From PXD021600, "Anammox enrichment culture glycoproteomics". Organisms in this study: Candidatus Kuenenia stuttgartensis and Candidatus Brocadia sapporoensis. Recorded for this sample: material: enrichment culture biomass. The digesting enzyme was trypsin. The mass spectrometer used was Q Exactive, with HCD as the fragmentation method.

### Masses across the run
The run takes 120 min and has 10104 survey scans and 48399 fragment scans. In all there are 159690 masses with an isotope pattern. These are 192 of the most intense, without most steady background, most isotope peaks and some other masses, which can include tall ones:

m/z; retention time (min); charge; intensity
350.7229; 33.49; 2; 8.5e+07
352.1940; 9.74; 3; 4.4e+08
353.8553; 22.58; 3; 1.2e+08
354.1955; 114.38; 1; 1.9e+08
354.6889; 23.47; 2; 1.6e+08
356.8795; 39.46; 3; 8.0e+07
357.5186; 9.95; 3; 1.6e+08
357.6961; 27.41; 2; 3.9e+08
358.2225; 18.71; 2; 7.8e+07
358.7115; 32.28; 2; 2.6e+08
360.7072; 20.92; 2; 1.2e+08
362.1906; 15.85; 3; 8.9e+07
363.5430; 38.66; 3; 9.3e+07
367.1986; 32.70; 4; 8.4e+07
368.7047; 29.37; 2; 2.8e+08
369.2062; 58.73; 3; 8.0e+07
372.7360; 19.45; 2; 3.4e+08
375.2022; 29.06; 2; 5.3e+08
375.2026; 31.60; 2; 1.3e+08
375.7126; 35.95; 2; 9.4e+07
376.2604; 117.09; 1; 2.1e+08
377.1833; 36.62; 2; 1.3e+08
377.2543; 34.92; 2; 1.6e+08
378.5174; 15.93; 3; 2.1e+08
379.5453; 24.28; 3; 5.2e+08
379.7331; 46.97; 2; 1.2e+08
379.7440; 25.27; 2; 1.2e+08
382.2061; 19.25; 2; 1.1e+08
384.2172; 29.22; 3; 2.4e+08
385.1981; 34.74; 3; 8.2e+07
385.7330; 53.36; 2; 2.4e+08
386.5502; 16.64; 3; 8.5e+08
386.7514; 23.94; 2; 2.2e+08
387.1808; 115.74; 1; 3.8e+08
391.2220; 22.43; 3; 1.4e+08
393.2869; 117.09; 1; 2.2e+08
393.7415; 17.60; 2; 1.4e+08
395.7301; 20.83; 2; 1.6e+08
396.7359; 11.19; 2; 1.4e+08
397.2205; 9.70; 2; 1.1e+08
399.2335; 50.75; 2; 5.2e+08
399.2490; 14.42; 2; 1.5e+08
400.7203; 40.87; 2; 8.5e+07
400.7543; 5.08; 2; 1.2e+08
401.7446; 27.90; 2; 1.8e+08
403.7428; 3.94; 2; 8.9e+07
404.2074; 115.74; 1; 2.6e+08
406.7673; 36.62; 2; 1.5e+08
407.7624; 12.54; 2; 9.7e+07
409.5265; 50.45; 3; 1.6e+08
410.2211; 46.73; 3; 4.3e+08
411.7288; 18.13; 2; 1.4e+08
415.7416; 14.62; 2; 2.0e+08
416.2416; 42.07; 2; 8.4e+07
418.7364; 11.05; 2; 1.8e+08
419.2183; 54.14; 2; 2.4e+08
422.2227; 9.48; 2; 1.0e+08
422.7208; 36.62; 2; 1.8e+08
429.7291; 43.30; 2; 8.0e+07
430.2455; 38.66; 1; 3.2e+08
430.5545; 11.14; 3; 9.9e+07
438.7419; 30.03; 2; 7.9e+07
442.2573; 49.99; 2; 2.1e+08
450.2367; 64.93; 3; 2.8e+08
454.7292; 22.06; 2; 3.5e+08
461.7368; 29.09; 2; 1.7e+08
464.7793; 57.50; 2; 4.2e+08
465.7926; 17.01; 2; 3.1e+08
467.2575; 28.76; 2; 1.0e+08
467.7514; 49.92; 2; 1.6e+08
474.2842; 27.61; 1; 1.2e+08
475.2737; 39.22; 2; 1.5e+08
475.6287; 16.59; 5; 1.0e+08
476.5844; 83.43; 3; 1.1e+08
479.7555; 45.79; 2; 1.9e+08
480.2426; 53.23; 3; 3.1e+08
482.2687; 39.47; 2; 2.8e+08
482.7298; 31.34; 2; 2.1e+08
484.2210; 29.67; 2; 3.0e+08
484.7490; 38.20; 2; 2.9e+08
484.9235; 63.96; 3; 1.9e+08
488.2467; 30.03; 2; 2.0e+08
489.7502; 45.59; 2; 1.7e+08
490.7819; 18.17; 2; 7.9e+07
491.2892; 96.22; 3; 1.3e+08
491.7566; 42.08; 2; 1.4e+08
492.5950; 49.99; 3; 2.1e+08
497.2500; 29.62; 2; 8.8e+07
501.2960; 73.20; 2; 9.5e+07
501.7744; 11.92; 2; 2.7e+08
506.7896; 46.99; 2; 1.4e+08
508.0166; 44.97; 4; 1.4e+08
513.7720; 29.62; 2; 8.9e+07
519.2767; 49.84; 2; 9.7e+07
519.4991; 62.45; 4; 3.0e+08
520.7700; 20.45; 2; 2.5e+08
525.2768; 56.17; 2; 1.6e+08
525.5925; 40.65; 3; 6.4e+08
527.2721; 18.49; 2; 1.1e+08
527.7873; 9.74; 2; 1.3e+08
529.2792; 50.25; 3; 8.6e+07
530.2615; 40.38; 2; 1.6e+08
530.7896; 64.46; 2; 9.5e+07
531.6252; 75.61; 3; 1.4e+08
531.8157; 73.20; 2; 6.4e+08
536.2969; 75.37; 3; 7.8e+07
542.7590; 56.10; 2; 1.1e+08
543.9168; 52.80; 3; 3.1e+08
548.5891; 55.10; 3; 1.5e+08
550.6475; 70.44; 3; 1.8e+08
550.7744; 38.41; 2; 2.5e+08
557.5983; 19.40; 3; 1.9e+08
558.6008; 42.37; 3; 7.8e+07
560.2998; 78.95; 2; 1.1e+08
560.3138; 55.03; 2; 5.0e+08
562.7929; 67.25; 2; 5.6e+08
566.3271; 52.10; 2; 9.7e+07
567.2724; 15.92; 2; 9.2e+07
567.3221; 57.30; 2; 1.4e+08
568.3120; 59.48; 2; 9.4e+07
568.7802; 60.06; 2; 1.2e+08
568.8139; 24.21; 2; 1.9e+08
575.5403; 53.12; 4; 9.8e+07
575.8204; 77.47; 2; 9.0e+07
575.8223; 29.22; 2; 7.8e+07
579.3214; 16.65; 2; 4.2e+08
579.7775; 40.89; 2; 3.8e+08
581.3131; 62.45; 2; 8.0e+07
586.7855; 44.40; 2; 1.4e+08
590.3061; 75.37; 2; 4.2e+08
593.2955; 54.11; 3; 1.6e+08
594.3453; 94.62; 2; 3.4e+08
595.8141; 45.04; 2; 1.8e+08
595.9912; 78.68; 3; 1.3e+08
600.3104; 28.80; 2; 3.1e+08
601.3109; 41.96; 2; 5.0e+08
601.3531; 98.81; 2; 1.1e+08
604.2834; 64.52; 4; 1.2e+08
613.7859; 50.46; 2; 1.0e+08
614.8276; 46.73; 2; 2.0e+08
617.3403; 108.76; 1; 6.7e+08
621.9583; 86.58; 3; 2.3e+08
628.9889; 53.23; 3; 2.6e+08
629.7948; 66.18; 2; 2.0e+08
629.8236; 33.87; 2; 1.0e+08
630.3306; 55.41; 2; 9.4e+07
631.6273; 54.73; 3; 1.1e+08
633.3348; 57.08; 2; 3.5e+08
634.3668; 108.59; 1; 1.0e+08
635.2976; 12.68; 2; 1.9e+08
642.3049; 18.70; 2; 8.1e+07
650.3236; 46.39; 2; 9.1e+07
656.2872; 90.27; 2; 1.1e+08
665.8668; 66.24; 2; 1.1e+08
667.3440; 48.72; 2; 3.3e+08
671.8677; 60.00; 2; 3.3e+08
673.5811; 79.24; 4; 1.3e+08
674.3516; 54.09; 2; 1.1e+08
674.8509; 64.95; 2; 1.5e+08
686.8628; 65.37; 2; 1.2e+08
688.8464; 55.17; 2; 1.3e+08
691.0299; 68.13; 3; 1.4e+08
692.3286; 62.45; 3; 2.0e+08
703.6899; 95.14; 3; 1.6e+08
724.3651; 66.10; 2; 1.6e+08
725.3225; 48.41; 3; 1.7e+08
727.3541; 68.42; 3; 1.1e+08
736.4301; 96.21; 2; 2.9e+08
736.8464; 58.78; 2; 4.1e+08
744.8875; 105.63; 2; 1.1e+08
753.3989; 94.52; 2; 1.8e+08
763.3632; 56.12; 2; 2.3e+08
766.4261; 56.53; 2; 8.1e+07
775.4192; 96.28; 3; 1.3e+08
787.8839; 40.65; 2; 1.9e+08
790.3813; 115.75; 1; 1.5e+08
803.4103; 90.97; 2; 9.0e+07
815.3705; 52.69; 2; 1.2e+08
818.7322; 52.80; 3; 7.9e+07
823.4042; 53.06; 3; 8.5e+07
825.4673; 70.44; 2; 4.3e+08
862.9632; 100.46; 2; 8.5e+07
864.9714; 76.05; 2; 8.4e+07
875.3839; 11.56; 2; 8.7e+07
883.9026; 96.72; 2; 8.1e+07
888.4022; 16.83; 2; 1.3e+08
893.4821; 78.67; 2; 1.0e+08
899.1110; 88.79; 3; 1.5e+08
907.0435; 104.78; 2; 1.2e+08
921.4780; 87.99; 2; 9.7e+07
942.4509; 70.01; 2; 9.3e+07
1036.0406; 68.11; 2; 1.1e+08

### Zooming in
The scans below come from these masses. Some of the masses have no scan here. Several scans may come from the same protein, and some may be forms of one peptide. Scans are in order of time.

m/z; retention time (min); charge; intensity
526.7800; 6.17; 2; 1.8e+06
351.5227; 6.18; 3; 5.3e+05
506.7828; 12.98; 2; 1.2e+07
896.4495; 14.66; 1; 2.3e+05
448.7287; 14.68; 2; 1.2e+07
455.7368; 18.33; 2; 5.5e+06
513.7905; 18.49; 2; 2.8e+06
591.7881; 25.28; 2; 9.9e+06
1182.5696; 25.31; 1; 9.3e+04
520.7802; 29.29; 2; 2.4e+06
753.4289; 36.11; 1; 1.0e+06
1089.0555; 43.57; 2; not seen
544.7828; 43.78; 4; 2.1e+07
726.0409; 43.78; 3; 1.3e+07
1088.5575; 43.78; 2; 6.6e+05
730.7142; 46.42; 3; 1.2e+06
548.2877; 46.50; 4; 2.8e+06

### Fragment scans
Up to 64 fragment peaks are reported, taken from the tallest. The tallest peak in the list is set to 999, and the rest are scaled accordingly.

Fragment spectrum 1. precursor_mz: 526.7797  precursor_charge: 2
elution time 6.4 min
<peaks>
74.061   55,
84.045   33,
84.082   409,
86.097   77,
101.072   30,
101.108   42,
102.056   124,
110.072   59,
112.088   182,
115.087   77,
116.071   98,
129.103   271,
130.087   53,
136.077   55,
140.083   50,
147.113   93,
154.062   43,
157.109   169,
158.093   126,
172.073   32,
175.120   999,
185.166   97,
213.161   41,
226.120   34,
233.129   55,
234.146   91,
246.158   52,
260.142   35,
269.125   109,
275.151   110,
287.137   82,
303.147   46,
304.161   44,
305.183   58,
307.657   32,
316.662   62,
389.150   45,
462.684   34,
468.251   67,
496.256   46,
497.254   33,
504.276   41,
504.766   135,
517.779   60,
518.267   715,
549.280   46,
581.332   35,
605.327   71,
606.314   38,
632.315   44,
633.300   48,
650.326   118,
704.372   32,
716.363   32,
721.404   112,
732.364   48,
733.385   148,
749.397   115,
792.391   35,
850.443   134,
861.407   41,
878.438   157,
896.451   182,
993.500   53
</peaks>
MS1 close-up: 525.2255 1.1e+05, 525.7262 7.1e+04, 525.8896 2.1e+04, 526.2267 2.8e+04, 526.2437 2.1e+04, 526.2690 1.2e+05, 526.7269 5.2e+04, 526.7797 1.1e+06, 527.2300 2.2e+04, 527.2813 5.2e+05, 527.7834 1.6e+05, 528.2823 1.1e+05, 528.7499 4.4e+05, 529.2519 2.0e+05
Proposed peptides:
  RYQTTVER (confidence 99%)
Peak assignments: y1 = 175.12; precursor-NH3++ = 518.27; y7 = 896.45; immonium R-NH3 = 112.09; y1-H2O = 157.11; b7 = 878.44; y6 = 733.39; a7 = 850.44; y1-NH3 = 158.09; immonium E = 102.06; b5 = 650.33; b6 = 749.40; a6 = 721.40; y2-NH3 = 287.14; y5 = 605.33; b5-H2O++ = 316.66; precursor-H2O++ = 517.78; immonium T = 74.06; immonium Y = 136.08; b6-NH3 = 732.36; b5-NH3 = 633.30; b4 = 549.28; b2-NH3 = 303.15; y2 = 304.16; b5-H2O = 632.32; y4 = 504.28; b7-NH3 = 861.41; immonium E-H2O = 84.05; y6-NH3 = 716.36; immonium Q = 101.07

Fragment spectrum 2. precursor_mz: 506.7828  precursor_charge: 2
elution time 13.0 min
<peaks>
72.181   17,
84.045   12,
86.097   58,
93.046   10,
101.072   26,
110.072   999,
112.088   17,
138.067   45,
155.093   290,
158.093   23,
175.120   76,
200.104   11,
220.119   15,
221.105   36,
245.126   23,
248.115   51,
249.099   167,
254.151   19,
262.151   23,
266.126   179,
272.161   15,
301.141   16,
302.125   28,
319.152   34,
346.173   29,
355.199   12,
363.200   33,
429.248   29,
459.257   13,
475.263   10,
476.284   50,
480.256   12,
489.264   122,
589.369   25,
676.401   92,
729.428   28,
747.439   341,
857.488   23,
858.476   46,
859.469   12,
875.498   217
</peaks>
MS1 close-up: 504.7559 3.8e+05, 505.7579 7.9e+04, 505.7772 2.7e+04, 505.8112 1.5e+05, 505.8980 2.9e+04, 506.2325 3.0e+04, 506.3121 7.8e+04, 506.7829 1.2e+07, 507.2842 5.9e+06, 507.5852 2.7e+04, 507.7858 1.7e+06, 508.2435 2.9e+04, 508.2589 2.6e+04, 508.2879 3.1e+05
Proposed peptides:
  HQASLLTSR (confidence 99%)
Peak assignments: immonium H = 110.07; y7 = 747.44; y8 = 875.50; b2 = 266.13; b2-NH3 = 249.10; y6 = 676.40; y1 = 175.12; immonium L/I = 86.10; b2-H2O = 248.12; y4 = 476.28; y8-NH3 = 858.48; b3-H2O = 319.15; y3 = 363.20; y8-H2O++ = 429.25; y3-NH3 = 346.17; y7-H2O = 729.43; immonium Q = 101.07; y5 = 589.37; y1-NH3 = 158.09; y2-NH3 = 245.13; y8-H2O = 857.49; y2 = 262.15; internal ASL-H2O = 254.15; immonium R-NH3 = 112.09; internal ASL = 272.16; y4-NH3 = 459.26; immonium Q-NH3 = 84.05; internal QA = 200.10

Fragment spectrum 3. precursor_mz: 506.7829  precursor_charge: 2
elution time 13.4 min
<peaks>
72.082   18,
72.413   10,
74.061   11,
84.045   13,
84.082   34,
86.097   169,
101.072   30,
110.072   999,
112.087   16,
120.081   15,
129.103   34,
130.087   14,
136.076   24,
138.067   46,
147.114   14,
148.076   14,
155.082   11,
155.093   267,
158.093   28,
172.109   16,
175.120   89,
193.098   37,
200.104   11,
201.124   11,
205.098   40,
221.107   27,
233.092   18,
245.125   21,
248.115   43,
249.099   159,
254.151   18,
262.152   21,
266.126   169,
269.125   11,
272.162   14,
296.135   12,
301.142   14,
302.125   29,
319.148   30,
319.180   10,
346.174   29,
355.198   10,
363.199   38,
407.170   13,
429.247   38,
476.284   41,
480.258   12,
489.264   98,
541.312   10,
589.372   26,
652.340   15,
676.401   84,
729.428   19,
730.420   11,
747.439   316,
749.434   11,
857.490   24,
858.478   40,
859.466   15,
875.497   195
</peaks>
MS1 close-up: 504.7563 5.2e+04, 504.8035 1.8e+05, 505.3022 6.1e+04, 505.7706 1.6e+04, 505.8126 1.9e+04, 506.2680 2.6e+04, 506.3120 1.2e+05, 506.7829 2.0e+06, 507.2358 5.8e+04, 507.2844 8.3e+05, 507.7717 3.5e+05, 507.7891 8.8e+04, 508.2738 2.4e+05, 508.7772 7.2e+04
The same precursor as scan 2 and at about the same time. Recurring here: scan 2's y1, y2, y3, y4, y5, y6, y7 and y8.
Proposed peptides:
  HQASLLTSR (confidence 99%)
Peak assignments: immonium H = 110.07; y7 = 747.44; y8 = 875.50; b2 = 266.13; immonium L/I = 86.10; b2-NH3 = 249.10; y1 = 175.12; y6 = 676.40; b2-H2O = 248.12; y4 = 476.28; y8-NH3 = 858.48; y8-H2O++ = 429.25; y3 = 363.20; immonium Q = 101.07; y3-NH3 = 346.17; y1-NH3 = 158.09; y5 = 589.37; y8-H2O = 857.49; y2-NH3 = 245.13; y2 = 262.15; y7-H2O = 729.43; internal ASL-H2O = 254.15; internal QA-CO = 172.11; immonium R-NH3 = 112.09; internal ASL = 272.16; immonium Q-NH3 = 84.05; b4-NH3 = 407.17; immonium T = 74.06; internal SL = 201.12; internal QA = 200.10

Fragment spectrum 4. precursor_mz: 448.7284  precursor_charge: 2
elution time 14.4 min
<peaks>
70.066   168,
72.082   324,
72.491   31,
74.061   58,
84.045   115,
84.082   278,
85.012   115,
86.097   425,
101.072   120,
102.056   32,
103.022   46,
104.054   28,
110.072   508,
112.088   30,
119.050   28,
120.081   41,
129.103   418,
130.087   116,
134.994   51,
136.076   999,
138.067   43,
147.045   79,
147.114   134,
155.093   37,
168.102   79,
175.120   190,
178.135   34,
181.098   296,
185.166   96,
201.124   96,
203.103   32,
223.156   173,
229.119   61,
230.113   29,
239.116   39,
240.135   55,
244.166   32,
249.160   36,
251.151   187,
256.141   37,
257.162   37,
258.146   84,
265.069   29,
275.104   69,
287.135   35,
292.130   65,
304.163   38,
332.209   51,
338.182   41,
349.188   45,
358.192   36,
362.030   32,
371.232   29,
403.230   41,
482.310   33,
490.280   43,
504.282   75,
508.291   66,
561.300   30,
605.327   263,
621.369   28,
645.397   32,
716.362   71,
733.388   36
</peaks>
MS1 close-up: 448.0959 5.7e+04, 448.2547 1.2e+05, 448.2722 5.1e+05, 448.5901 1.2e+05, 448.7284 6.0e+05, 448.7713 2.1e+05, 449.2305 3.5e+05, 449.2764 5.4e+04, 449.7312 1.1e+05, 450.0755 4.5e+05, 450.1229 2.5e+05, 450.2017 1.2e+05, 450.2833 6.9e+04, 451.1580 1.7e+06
Relative to scan 1, the neutral mass is about 156.10 Da lighter. The peaks in common include that scan's y1, y2, y4, y5 and y6.
Proposed peptides:
  YQTTVER (confidence 99%)
Peak assignments: immonium Y = 136.08; immonium V = 72.08; y5 = 605.33; y1 = 175.12; immonium Q = 101.07; immonium E-H2O = 84.05; y4 = 504.28; y6-NH3 = 716.36; b2-NH3 = 275.10; b2 = 292.13; immonium T = 74.06; y3 = 403.23; y2 = 304.16; y6-H2O++ = 358.19; y6 = 733.39; y2-NH3 = 287.14; immonium E = 102.06; immonium R-NH3 = 112.09

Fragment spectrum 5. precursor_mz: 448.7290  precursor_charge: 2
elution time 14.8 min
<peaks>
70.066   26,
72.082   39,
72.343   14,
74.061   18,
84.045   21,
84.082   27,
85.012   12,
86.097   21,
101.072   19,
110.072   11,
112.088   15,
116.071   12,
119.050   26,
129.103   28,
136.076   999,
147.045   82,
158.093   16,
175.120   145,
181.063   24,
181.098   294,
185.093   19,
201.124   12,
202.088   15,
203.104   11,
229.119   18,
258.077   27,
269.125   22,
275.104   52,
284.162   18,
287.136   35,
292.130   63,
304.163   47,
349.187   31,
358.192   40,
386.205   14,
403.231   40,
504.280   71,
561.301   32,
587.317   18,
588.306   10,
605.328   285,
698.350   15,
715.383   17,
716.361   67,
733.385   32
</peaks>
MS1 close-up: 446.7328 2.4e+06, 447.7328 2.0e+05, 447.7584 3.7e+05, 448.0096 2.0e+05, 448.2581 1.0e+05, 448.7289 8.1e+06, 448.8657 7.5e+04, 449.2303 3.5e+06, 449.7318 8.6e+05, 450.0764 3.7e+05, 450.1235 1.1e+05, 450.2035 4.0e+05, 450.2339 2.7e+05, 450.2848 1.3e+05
The same precursor as scan 4 and at about the same time. Shared peaks include that scan's b2, y1, y2, y3, y4, y5 and y6.
Proposed peptides:
  YQTTVER (confidence 99%)
Peak assignments: immonium Y = 136.08; y5 = 605.33; y1 = 175.12; y4 = 504.28; y6-NH3 = 716.36; b2 = 292.13; b2-NH3 = 275.10; y2 = 304.16; y3 = 403.23; y6-H2O++ = 358.19; immonium V = 72.08; y2-NH3 = 287.14; y6 = 733.39; immonium E-H2O = 84.05; internal TT-H2O = 185.09; immonium Q = 101.07; internal VE = 229.12; immonium T = 74.06; y5-H2O = 587.32; y6-H2O = 715.38; y1-NH3 = 158.09; immonium R-NH3 = 112.09; y3-NH3 = 386.21; internal TV = 201.12; internal TT = 203.10; y5-NH3 = 588.31

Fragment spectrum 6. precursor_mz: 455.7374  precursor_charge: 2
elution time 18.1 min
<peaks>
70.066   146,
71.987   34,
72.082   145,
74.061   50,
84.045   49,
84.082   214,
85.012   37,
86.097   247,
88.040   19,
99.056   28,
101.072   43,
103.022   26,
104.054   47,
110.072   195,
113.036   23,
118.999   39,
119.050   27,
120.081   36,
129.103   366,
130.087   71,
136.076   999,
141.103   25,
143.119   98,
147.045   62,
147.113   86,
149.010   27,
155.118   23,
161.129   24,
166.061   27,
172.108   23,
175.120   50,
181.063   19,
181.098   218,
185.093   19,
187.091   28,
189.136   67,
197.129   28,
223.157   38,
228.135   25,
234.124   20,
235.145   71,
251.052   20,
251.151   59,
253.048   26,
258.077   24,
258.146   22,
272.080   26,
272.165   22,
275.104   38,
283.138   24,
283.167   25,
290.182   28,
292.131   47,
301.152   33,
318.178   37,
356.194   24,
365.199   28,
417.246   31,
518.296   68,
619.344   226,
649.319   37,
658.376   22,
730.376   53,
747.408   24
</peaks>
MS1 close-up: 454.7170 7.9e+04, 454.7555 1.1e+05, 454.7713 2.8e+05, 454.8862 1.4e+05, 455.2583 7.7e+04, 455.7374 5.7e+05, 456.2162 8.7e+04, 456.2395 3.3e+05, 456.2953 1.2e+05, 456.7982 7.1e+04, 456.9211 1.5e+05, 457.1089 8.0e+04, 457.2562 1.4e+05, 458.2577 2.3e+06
Compared with scan 5, this peptide measures about 14.02 Da heavier. Recurring here: that scan's b2. Moved by the same mass: that scan's y1 to 189.14, y2 to 318.18, y3 to 417.25, y4 to 518.30, y5 to 619.34.
Proposed peptides:
  YQTTVER[Methyl] (confidence 70%)
  YQTTVE[Methyl]R (confidence 20%)
The fragments leave the site open.
Peak assignments under the best match: immonium Y = 136.08; y5 = 619.34; immonium V = 72.08; y4 = 518.30; y1 = 189.14; y6-NH3 = 730.38; immonium T = 74.06; immonium E-H2O = 84.05; b2 = 292.13; immonium Q = 101.07; b2-NH3 = 275.10; y2 = 318.18; y2-NH3 = 301.15; y3 = 417.25; y6-H2O++ = 365.20; y6 = 747.41; y1-NH3 = 172.11

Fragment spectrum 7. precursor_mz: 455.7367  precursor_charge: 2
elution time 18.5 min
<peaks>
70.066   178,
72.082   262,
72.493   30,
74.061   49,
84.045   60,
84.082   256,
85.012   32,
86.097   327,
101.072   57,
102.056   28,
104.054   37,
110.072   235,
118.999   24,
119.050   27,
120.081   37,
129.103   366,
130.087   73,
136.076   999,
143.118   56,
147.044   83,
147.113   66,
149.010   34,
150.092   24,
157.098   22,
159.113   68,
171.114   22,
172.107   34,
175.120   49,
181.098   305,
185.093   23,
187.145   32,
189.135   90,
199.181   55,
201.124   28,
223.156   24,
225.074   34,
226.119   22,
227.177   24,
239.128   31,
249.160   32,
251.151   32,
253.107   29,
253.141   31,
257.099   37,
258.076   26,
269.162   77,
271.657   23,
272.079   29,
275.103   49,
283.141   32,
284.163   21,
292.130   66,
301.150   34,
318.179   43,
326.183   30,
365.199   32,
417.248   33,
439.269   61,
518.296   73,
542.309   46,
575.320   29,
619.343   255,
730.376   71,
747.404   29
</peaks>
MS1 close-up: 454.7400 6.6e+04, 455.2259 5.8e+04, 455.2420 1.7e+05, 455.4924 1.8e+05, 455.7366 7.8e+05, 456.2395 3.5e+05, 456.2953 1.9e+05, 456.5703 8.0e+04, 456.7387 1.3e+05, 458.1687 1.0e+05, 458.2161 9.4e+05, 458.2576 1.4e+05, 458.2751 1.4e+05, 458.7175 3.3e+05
Compared with scan 5, the neutral mass is about 14.02 Da heavier. The peaks in common include that scan's b2. Shifted by that mass: scan 5's y1 to 189.14, y2 to 318.18, y3 to 417.25, y4 to 518.30, y5 to 619.34.
Proposed peptides:
  YQTTVER[Methyl] (confidence 60%)
  YQTTVE[Methyl]R (confidence 25%)
The fragments leave the site open.
Peak assignments under the best match: immonium Y = 136.08; immonium V = 72.08; y5 = 619.34; y1 = 189.14; y4 = 518.30; y6-NH3 = 730.38; b2 = 292.13; immonium E-H2O = 84.05; immonium Q = 101.07; immonium T = 74.06; b2-NH3 = 275.10; y2 = 318.18; y1-NH3 = 172.11; y2-NH3 = 301.15; y3 = 417.25; y6-H2O++ = 365.20; y6 = 747.40; immonium E = 102.06

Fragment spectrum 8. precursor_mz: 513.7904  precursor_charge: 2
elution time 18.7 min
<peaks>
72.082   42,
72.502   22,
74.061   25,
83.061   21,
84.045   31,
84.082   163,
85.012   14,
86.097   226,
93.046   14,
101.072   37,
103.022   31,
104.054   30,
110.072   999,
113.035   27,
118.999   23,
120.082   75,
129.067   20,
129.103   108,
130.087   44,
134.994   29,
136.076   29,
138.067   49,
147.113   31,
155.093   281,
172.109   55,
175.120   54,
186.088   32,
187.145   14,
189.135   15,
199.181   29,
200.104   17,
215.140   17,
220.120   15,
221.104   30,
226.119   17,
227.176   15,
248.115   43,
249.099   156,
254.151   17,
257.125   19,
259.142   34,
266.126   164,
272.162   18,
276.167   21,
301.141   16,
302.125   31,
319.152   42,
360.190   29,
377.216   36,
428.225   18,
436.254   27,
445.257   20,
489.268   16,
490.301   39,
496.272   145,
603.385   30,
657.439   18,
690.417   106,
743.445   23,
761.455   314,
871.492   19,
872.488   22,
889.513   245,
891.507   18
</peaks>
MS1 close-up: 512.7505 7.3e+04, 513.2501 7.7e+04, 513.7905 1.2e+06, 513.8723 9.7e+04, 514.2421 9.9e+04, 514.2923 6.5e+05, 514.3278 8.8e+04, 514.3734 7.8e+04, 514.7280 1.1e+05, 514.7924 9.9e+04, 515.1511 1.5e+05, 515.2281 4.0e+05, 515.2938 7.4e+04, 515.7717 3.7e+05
Against scan 3, the neutral mass is about 14.01 Da heavier. Recurring here: that scan's b2. Moved by the same mass: that scan's y1 to 189.14, y2 to 276.17, y3 to 377.22, y4 to 490.30, y5 to 603.39.
Proposed peptides:
  HQASLLTSR[Methyl] (confidence 90%)
Peak assignments: immonium H = 110.07; y7 = 761.46; y8 = 889.51; immonium L/I = 86.10; b2 = 266.13; b2-NH3 = 249.10; y6 = 690.42; y1-NH3 = 172.11; b2-H2O = 248.12; b3-H2O = 319.15; y4 = 490.30; immonium Q = 101.07; y3 = 377.22; y2-NH3 = 259.14; immonium Q-NH3 = 84.05; y5 = 603.39; y3-NH3 = 360.19; internal LL-CO = 199.18; y8-H2O++ = 436.25; immonium T = 74.06; y7-H2O = 743.45; y8-NH3 = 872.49; y2 = 276.17; y8++ = 445.26; internal ASL = 272.16; internal QA = 200.10; internal ASL-H2O = 254.15; internal LT = 215.14; y1 = 189.14; internal LL = 227.18; internal LT-CO = 187.15

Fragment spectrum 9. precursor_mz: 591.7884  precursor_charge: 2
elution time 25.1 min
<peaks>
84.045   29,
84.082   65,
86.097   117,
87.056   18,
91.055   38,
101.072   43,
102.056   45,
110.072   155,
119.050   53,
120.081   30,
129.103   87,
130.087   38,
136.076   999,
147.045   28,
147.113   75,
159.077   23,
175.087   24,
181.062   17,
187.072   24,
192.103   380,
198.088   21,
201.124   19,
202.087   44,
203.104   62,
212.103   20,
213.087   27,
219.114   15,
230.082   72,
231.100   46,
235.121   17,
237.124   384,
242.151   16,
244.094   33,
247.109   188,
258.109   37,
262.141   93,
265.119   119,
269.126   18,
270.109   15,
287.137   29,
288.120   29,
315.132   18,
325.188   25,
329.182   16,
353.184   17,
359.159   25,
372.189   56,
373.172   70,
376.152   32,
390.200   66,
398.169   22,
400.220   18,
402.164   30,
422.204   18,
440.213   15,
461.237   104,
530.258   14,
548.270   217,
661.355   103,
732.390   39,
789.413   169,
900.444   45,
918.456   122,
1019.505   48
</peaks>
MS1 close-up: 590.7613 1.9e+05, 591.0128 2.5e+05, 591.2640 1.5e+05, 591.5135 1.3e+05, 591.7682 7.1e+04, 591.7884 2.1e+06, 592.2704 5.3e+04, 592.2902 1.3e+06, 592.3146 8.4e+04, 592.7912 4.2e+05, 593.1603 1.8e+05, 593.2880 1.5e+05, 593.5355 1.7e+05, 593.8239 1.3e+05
Proposed peptides:
  YTEGALSAQDK (confidence 99%)
Peak assignments: immonium Y = 136.08; a2 = 237.12; y5 = 548.27; b2-H2O = 247.11; y8 = 789.41; y9 = 918.46; b2 = 265.12; immonium L/I = 86.10; y4 = 461.24; y6 = 661.36; y2 = 262.14; y1-H2O = 129.10; y1 = 147.11; y3-NH3 = 373.17; y3 = 390.20; immonium K-NH3 = 84.08; internal TE-CO = 203.10; y3-H2O = 372.19; y10 = 1019.51; internal TE = 231.10; immonium E = 102.06; y9-H2O = 900.44; immonium Q = 101.07; y7 = 732.39; y1-NH3 = 130.09; internal EGA = 258.11; internal QD = 244.09; b3-H2O = 376.15; internal SAQD = 402.16; immonium E-H2O = 84.05; internal TEG = 288.12; internal SAQ = 287.14; internal TE-H2O = 213.09; internal TEGA = 359.16; internal EG = 187.07; internal SA = 159.08; internal LS = 201.12; internal AQD = 315.13; internal SAQ-H2O = 269.13; internal LSAQ = 400.22; internal GALS = 329.18; internal GAL = 242.15; internal TEG-H2O = 270.11; y5-H2O = 530.26

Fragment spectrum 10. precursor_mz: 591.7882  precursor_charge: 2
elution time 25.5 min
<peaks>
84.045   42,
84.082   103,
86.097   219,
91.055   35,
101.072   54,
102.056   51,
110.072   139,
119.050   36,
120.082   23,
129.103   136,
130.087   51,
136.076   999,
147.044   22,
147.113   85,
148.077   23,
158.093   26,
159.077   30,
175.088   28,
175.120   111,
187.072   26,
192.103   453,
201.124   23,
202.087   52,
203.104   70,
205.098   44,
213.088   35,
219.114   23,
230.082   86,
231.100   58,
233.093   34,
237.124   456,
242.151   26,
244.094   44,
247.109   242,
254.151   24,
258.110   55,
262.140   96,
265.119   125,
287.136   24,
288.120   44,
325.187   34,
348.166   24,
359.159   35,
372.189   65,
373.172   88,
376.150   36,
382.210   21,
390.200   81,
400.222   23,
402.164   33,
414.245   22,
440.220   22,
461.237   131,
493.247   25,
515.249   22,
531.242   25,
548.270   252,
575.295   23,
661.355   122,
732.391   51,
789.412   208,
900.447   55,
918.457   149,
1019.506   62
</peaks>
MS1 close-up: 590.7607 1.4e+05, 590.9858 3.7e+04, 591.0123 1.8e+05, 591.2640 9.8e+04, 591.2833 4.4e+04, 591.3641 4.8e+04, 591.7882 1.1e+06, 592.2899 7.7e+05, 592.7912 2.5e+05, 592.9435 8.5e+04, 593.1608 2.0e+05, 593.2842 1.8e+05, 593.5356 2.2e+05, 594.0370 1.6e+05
The same precursor as scan 9 and at about the same time. Recurring here: scan 9's y3, y4, y5, y6, y7, y8, y9 and y10.
Proposed peptides:
  YTEGALSAQDK (confidence 99%)
Peak assignments: immonium Y = 136.08; a2 = 237.12; y5 = 548.27; b2-H2O = 247.11; immonium L/I = 86.10; y8 = 789.41; y9 = 918.46; y1-H2O = 129.10; y4 = 461.24; b2 = 265.12; y6 = 661.36; immonium K-NH3 = 84.08; y2 = 262.14; y3-NH3 = 373.17; y1 = 147.11; y3 = 390.20; internal TE-CO = 203.10; y3-H2O = 372.19; y10 = 1019.51; internal TE = 231.10; y9-H2O = 900.45; internal EGA = 258.11; immonium Q = 101.07; y1-NH3 = 130.09; y7 = 732.39; immonium E = 102.06; internal TEG = 288.12; internal QD = 244.09; immonium E-H2O = 84.05; b3-H2O = 376.15; internal TEGA = 359.16; internal TE-H2O = 213.09; internal SAQD = 402.16; internal SA = 159.08; internal EG = 187.07; internal GAL = 242.15; y5-NH3 = 531.24; internal SAQ = 287.14; internal LSAQ = 400.22; internal LS = 201.12

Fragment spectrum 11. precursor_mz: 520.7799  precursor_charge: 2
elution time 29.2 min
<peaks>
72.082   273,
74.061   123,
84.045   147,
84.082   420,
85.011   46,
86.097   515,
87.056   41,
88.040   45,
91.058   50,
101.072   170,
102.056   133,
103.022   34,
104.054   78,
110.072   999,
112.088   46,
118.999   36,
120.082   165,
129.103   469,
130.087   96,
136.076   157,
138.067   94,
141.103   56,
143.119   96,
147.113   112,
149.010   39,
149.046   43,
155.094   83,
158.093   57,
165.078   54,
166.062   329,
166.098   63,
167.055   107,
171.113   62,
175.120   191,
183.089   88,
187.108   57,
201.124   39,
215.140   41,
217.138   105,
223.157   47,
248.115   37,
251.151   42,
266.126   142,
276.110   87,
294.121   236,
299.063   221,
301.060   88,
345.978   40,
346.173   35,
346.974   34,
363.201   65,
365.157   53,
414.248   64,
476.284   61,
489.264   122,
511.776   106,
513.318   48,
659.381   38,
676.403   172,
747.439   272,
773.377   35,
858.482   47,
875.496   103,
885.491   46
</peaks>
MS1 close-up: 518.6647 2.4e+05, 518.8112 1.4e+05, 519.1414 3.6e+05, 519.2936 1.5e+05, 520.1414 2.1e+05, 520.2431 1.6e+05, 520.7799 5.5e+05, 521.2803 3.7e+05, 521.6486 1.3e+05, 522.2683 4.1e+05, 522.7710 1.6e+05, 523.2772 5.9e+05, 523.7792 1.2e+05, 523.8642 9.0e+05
Compared with scan 3, this peptide measures about 27.99 Da heavier. The peaks in common include that scan's y1, y3, y4, y6, y7 and y8. Moved by the same mass: that scan's b2 to 294.12.
Proposed peptides:
  [Formyl]-HQASLLTSR (confidence 90%)
Peak assignments: immonium H = 110.07; immonium L/I = 86.10; b1 = 166.06; y7 = 747.44; b2 = 294.12; y1 = 175.12; y6 = 676.40; immonium Q = 101.07; immonium Q-NH3 = 84.05; a2 = 266.13; immonium T = 74.06; precursor-H2O++ = 511.78; y8 = 875.50; a1 = 138.07; b2-H2O = 276.11; y3 = 363.20; y4 = 476.28; y1-NH3 = 158.09; b3 = 365.16; immonium R-NH3 = 112.09; internal LT = 215.14; internal SL = 201.12; y6-NH3 = 659.38; y3-NH3 = 346.17

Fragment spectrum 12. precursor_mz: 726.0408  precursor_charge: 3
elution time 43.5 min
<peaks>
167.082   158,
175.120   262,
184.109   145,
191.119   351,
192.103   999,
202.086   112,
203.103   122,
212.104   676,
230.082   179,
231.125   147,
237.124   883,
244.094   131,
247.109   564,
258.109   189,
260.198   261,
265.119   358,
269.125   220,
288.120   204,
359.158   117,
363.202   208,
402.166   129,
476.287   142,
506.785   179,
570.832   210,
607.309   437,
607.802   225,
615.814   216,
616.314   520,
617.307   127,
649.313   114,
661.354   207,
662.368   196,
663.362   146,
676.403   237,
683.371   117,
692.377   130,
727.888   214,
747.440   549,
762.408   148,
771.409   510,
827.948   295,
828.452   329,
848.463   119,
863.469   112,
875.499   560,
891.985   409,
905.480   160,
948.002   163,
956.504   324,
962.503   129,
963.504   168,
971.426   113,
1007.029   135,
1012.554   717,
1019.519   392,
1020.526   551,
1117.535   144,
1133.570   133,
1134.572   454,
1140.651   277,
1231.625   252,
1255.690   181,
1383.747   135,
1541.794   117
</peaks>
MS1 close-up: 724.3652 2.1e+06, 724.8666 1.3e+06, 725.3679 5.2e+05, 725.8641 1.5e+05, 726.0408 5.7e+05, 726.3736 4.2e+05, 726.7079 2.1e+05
Relative to scan 9, this peptide measures about 993.54 Da heavier. The peaks in common include scan 9's b2. Shifted by that mass: that scan's y1 to 1140.65 (y10 here), y2 to 1255.69 (y11 here), y3 to 1383.75 (y12 here), y5 to 1541.79 (y14 here).
Proposed peptides:
  YTEGALSAQDKHQASLLTSR (confidence 99%)
Peak assignments: a2 = 237.12; y9 = 1012.55; b2-H2O = 247.11; y8 = 875.50; y7 = 747.44; y14++ = 771.41; y17++ = 891.99; b2 = 265.12; y15++ isotope = 828.45; y18++ = 956.50; y15++ = 827.95; y10 = 1140.65; y1 = 175.12; y6 = 676.40; y13++ = 727.89; y10++ = 570.83; y3 = 363.20; internal TEG = 288.12; internal EGA = 258.11; y11 = 1255.69; y9++ = 506.79; y18-NH3++ = 948.00; y14-H2O++ = 762.41; y4 = 476.29; y12 = 1383.75; y19++ = 1007.03; internal QD = 244.09; y12++ = 692.38; internal SAQD = 402.17; b6-H2O = 617.31; y12-H2O++ = 683.37; y14 = 1541.79; internal TEGA = 359.16; y16++ = 863.47

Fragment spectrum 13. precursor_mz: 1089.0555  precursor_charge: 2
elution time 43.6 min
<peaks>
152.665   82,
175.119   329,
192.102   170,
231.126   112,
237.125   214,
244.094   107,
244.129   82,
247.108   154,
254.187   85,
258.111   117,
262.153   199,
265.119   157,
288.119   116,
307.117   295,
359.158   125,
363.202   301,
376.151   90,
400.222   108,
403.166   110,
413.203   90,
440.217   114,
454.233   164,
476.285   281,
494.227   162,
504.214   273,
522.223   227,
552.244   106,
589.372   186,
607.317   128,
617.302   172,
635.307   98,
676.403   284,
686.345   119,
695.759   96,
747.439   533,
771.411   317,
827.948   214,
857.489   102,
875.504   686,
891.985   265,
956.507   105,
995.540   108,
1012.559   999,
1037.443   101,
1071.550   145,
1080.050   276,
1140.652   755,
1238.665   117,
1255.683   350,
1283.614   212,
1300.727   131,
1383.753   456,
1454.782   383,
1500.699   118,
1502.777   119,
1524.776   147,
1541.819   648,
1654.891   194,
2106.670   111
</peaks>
Proposed peptides:
  YTEGALSAQDKHQASLLTSR isolated at M+1 (confidence 99%)
Peak assignments: y9 = 1012.56; y10 = 1140.65; y8 = 875.50; y14 = 1541.82; y7 = 747.44; y12 = 1383.75; y13 = 1454.78; y11 = 1255.68; y1 = 175.12; y14++ = 771.41; y3 = 363.20; y6 = 676.40; y4 = 476.29; precursor-NH3++ = 1080.05; b5-H2O = 504.21; y17++ = 891.99; b5 = 522.22; a2 = 237.13; y15++ = 827.95; b12-H2O = 1283.61; y2 = 262.15; y15 = 1654.89; y5 = 589.37; b6-H2O = 617.30; a5 = 494.23; b2 = 265.12; b2-H2O = 247.11; y14-NH3 = 1524.78; internal TEGA = 359.16; b14 = 1500.70; internal EGA = 258.11; y11-NH3 = 1238.67; internal TEG = 288.12; internal LSAQ = 400.22; y9-NH3 = 995.54; internal QD = 244.09; y18++ = 956.51; y8-H2O = 857.49; b6 = 635.31; b3-H2O = 376.15; internal DK = 244.13

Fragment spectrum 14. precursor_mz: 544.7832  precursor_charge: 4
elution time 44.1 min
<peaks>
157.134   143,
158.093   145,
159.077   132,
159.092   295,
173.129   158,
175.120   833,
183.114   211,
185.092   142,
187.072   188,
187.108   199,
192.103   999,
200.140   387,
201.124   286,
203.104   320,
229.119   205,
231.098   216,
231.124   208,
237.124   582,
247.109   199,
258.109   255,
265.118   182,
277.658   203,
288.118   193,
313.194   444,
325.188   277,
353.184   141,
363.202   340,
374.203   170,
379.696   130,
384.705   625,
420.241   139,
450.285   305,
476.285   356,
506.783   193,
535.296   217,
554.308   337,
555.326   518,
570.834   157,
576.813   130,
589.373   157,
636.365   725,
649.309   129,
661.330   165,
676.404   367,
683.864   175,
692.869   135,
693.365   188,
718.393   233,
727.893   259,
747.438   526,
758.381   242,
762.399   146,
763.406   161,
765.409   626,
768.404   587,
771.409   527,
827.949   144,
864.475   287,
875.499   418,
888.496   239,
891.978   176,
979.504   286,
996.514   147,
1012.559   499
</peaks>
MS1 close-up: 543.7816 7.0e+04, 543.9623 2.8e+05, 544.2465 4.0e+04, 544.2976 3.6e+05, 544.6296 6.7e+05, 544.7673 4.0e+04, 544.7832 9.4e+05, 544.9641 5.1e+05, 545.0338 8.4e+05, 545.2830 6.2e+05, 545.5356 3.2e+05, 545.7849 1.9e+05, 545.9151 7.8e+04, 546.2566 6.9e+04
Same neutral mass as scan 12, at another charge. Recurring here: that scan's y8, y9, y9++, y10++, y13++, y14++, y15++ and y17++.
Proposed peptides:
  YTEGALSAQDKHQASLLTSR (confidence 99%)
Peak assignments: y1 = 175.12; a2 = 237.12; y14++ = 771.41; y7 = 747.44; y9 = 1012.56; y8 = 875.50; y6 = 676.40; y4 = 476.29; y3 = 363.20; y13++ = 727.89; internal EGA = 258.11; b2-H2O = 247.11; internal TEG = 288.12; y9++ = 506.78; b2 = 265.12; y17++ = 891.98; y12-NH3++ = 683.86; y10++ = 570.83; y5 = 589.37; y14-H2O++ = 762.40; y1-NH3 = 158.09; y15++ = 827.95
Looks chimeric with: RKPGDVDVEWFKR [z=3] - y3 = 450.29; b5 = 554.31; y4 = 636.37; y5 = 765.41; b7 = 768.40; y6 = 864.48; y7 = 979.50; b9 = 996.51

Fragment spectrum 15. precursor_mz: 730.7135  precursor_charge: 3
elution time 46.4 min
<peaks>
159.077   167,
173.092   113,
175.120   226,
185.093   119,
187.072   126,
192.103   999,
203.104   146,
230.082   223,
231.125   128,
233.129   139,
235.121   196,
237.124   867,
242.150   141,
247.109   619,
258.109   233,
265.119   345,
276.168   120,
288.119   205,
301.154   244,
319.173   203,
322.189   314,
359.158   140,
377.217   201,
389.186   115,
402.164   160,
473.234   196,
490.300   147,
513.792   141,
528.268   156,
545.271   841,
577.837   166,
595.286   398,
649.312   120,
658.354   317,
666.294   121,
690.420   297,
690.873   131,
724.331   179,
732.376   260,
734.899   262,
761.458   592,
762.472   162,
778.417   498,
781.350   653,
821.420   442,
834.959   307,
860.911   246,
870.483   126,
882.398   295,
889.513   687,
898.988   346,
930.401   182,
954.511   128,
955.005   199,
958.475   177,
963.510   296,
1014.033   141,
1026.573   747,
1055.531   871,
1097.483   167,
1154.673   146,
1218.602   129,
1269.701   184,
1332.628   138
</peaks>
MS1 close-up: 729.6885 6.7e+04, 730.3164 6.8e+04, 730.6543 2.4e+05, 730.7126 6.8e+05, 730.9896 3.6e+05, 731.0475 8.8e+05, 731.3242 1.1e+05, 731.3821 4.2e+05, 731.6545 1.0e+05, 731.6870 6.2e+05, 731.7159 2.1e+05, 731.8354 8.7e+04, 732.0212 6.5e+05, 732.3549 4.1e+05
Against scan 14, this peptide measures about 14.01 Da heavier. Shared peaks include that scan's b2. Moved by the same mass: that scan's y3 to 377.22, y4 to 490.30, y6 to 690.42, y7 to 761.46, y8 to 889.51.
Proposed peptides:
  YTEGALSAQDKHQASLLTSR[Methyl] (confidence 75%)
Peak assignments: a2 = 237.12; y9 = 1026.57; y8 = 889.51; b2-H2O = 247.11; y7 = 761.46; y14++ = 778.42; y17++ = 898.99; b2 = 265.12; y15++ = 834.96; y6 = 690.42; y18++ = 963.51; y13++ = 734.90; internal EGA = 258.11; internal TEG = 288.12; y3 = 377.22; y18-NH3++ = 955.01; y11 = 1269.70; internal SA = 159.08; y10++ = 577.84; internal SAQD = 402.16; y4 = 490.30; y10 = 1154.67; y9++ = 513.79; y19++ = 1014.03; internal GAL = 242.15; internal TEGA = 359.16; y12-NH3++ = 690.87; y18-H2O++ = 954.51; y16++ = 870.48; internal EG = 187.07; y2 = 276.17

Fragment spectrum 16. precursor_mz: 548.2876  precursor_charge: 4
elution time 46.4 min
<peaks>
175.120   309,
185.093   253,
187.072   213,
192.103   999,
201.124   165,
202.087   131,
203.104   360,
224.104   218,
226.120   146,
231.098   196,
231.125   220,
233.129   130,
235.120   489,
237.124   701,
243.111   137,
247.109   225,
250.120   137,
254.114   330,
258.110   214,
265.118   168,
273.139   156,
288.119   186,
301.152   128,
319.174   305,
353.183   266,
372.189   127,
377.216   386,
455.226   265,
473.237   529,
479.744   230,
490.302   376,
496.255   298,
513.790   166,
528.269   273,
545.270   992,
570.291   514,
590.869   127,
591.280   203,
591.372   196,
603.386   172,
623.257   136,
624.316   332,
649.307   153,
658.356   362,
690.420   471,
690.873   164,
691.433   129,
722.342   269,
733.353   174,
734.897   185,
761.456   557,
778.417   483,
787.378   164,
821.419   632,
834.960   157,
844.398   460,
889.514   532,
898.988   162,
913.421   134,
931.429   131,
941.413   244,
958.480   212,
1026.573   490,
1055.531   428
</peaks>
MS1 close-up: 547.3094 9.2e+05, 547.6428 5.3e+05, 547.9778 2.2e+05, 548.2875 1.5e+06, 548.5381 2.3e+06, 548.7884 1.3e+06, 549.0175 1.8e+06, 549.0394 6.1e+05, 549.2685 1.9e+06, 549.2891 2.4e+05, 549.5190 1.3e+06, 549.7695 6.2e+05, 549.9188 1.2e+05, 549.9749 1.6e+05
Relative to scan 14, this peptide measures about 14.02 Da heavier. The peaks in common include that scan's b2. Moved by the same mass: that scan's y3 to 377.22, y4 to 490.30, y5 to 603.39, y6 to 690.42, y7 to 761.46.
Proposed peptides:
  YTEGALSAQDKHQASLLTSR[Methyl] (confidence 70%)
Peak assignments: a2 = 237.12; y7 = 761.46; y8 = 889.51; y9 = 1026.57; y14++ = 778.42; y6 = 690.42; y3 = 377.22; y4 = 490.30; b7 = 722.34; b2-H2O = 247.11; internal EGA = 258.11; internal TEG = 288.12; y13++ = 734.90; y5 = 603.39; b2 = 265.12; y9++ = 513.79; y12-NH3++ = 690.87; y17++ = 898.99; y15++ = 834.96; internal QDK = 372.19

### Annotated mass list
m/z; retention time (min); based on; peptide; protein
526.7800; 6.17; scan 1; RYQTTVER; YfdX protein (Q1Q417)
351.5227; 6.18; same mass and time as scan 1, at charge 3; RYQTTVER; YfdX protein (Q1Q417)
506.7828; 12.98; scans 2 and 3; HQASLLTSR; YfdX protein (Q1Q417)
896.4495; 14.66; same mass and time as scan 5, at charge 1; YQTTVER; YfdX protein (Q1Q417)
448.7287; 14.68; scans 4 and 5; YQTTVER; YfdX protein (Q1Q417)
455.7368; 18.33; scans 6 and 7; YQTTVER[Methyl] (site uncertain); YfdX protein (Q1Q417)
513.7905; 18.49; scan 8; HQASLLTSR[Methyl]; YfdX protein (Q1Q417)
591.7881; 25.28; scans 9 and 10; YTEGALSAQDK; YfdX protein (Q1Q417)
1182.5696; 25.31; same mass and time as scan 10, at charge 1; YTEGALSAQDK; YfdX protein (Q1Q417)
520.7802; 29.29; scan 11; [Formyl]-HQASLLTSR; YfdX protein (Q1Q417)
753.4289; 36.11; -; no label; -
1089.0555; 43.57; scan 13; YTEGALSAQDKHQASLLTSR isolated at M+1; YfdX protein (Q1Q417)
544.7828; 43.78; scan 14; YTEGALSAQDKHQASLLTSR; YfdX protein (Q1Q417)
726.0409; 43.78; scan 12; YTEGALSAQDKHQASLLTSR; YfdX protein (Q1Q417)
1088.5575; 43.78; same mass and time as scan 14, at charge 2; YTEGALSAQDKHQASLLTSR; YfdX protein (Q1Q417)
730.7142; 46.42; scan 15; YTEGALSAQDKHQASLLTSR[Methyl] (uncertain); YfdX protein (Q1Q417), if the peptide is right
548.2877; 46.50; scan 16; YTEGALSAQDKHQASLLTSR[Methyl] (uncertain); YfdX protein (Q1Q417), if the peptide is right

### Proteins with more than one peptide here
- Scans 1, 2, 3, 4, 5, 6, 7, 8, 9, 10, 11, 12, 13 and 14: 5 peptides of YfdX protein (kuste3993, Q1Q417, Kuenenia stuttgartiensis). These scans cover residues 58-85 of its 345 residues. Scans 15 and 16 may belong here too.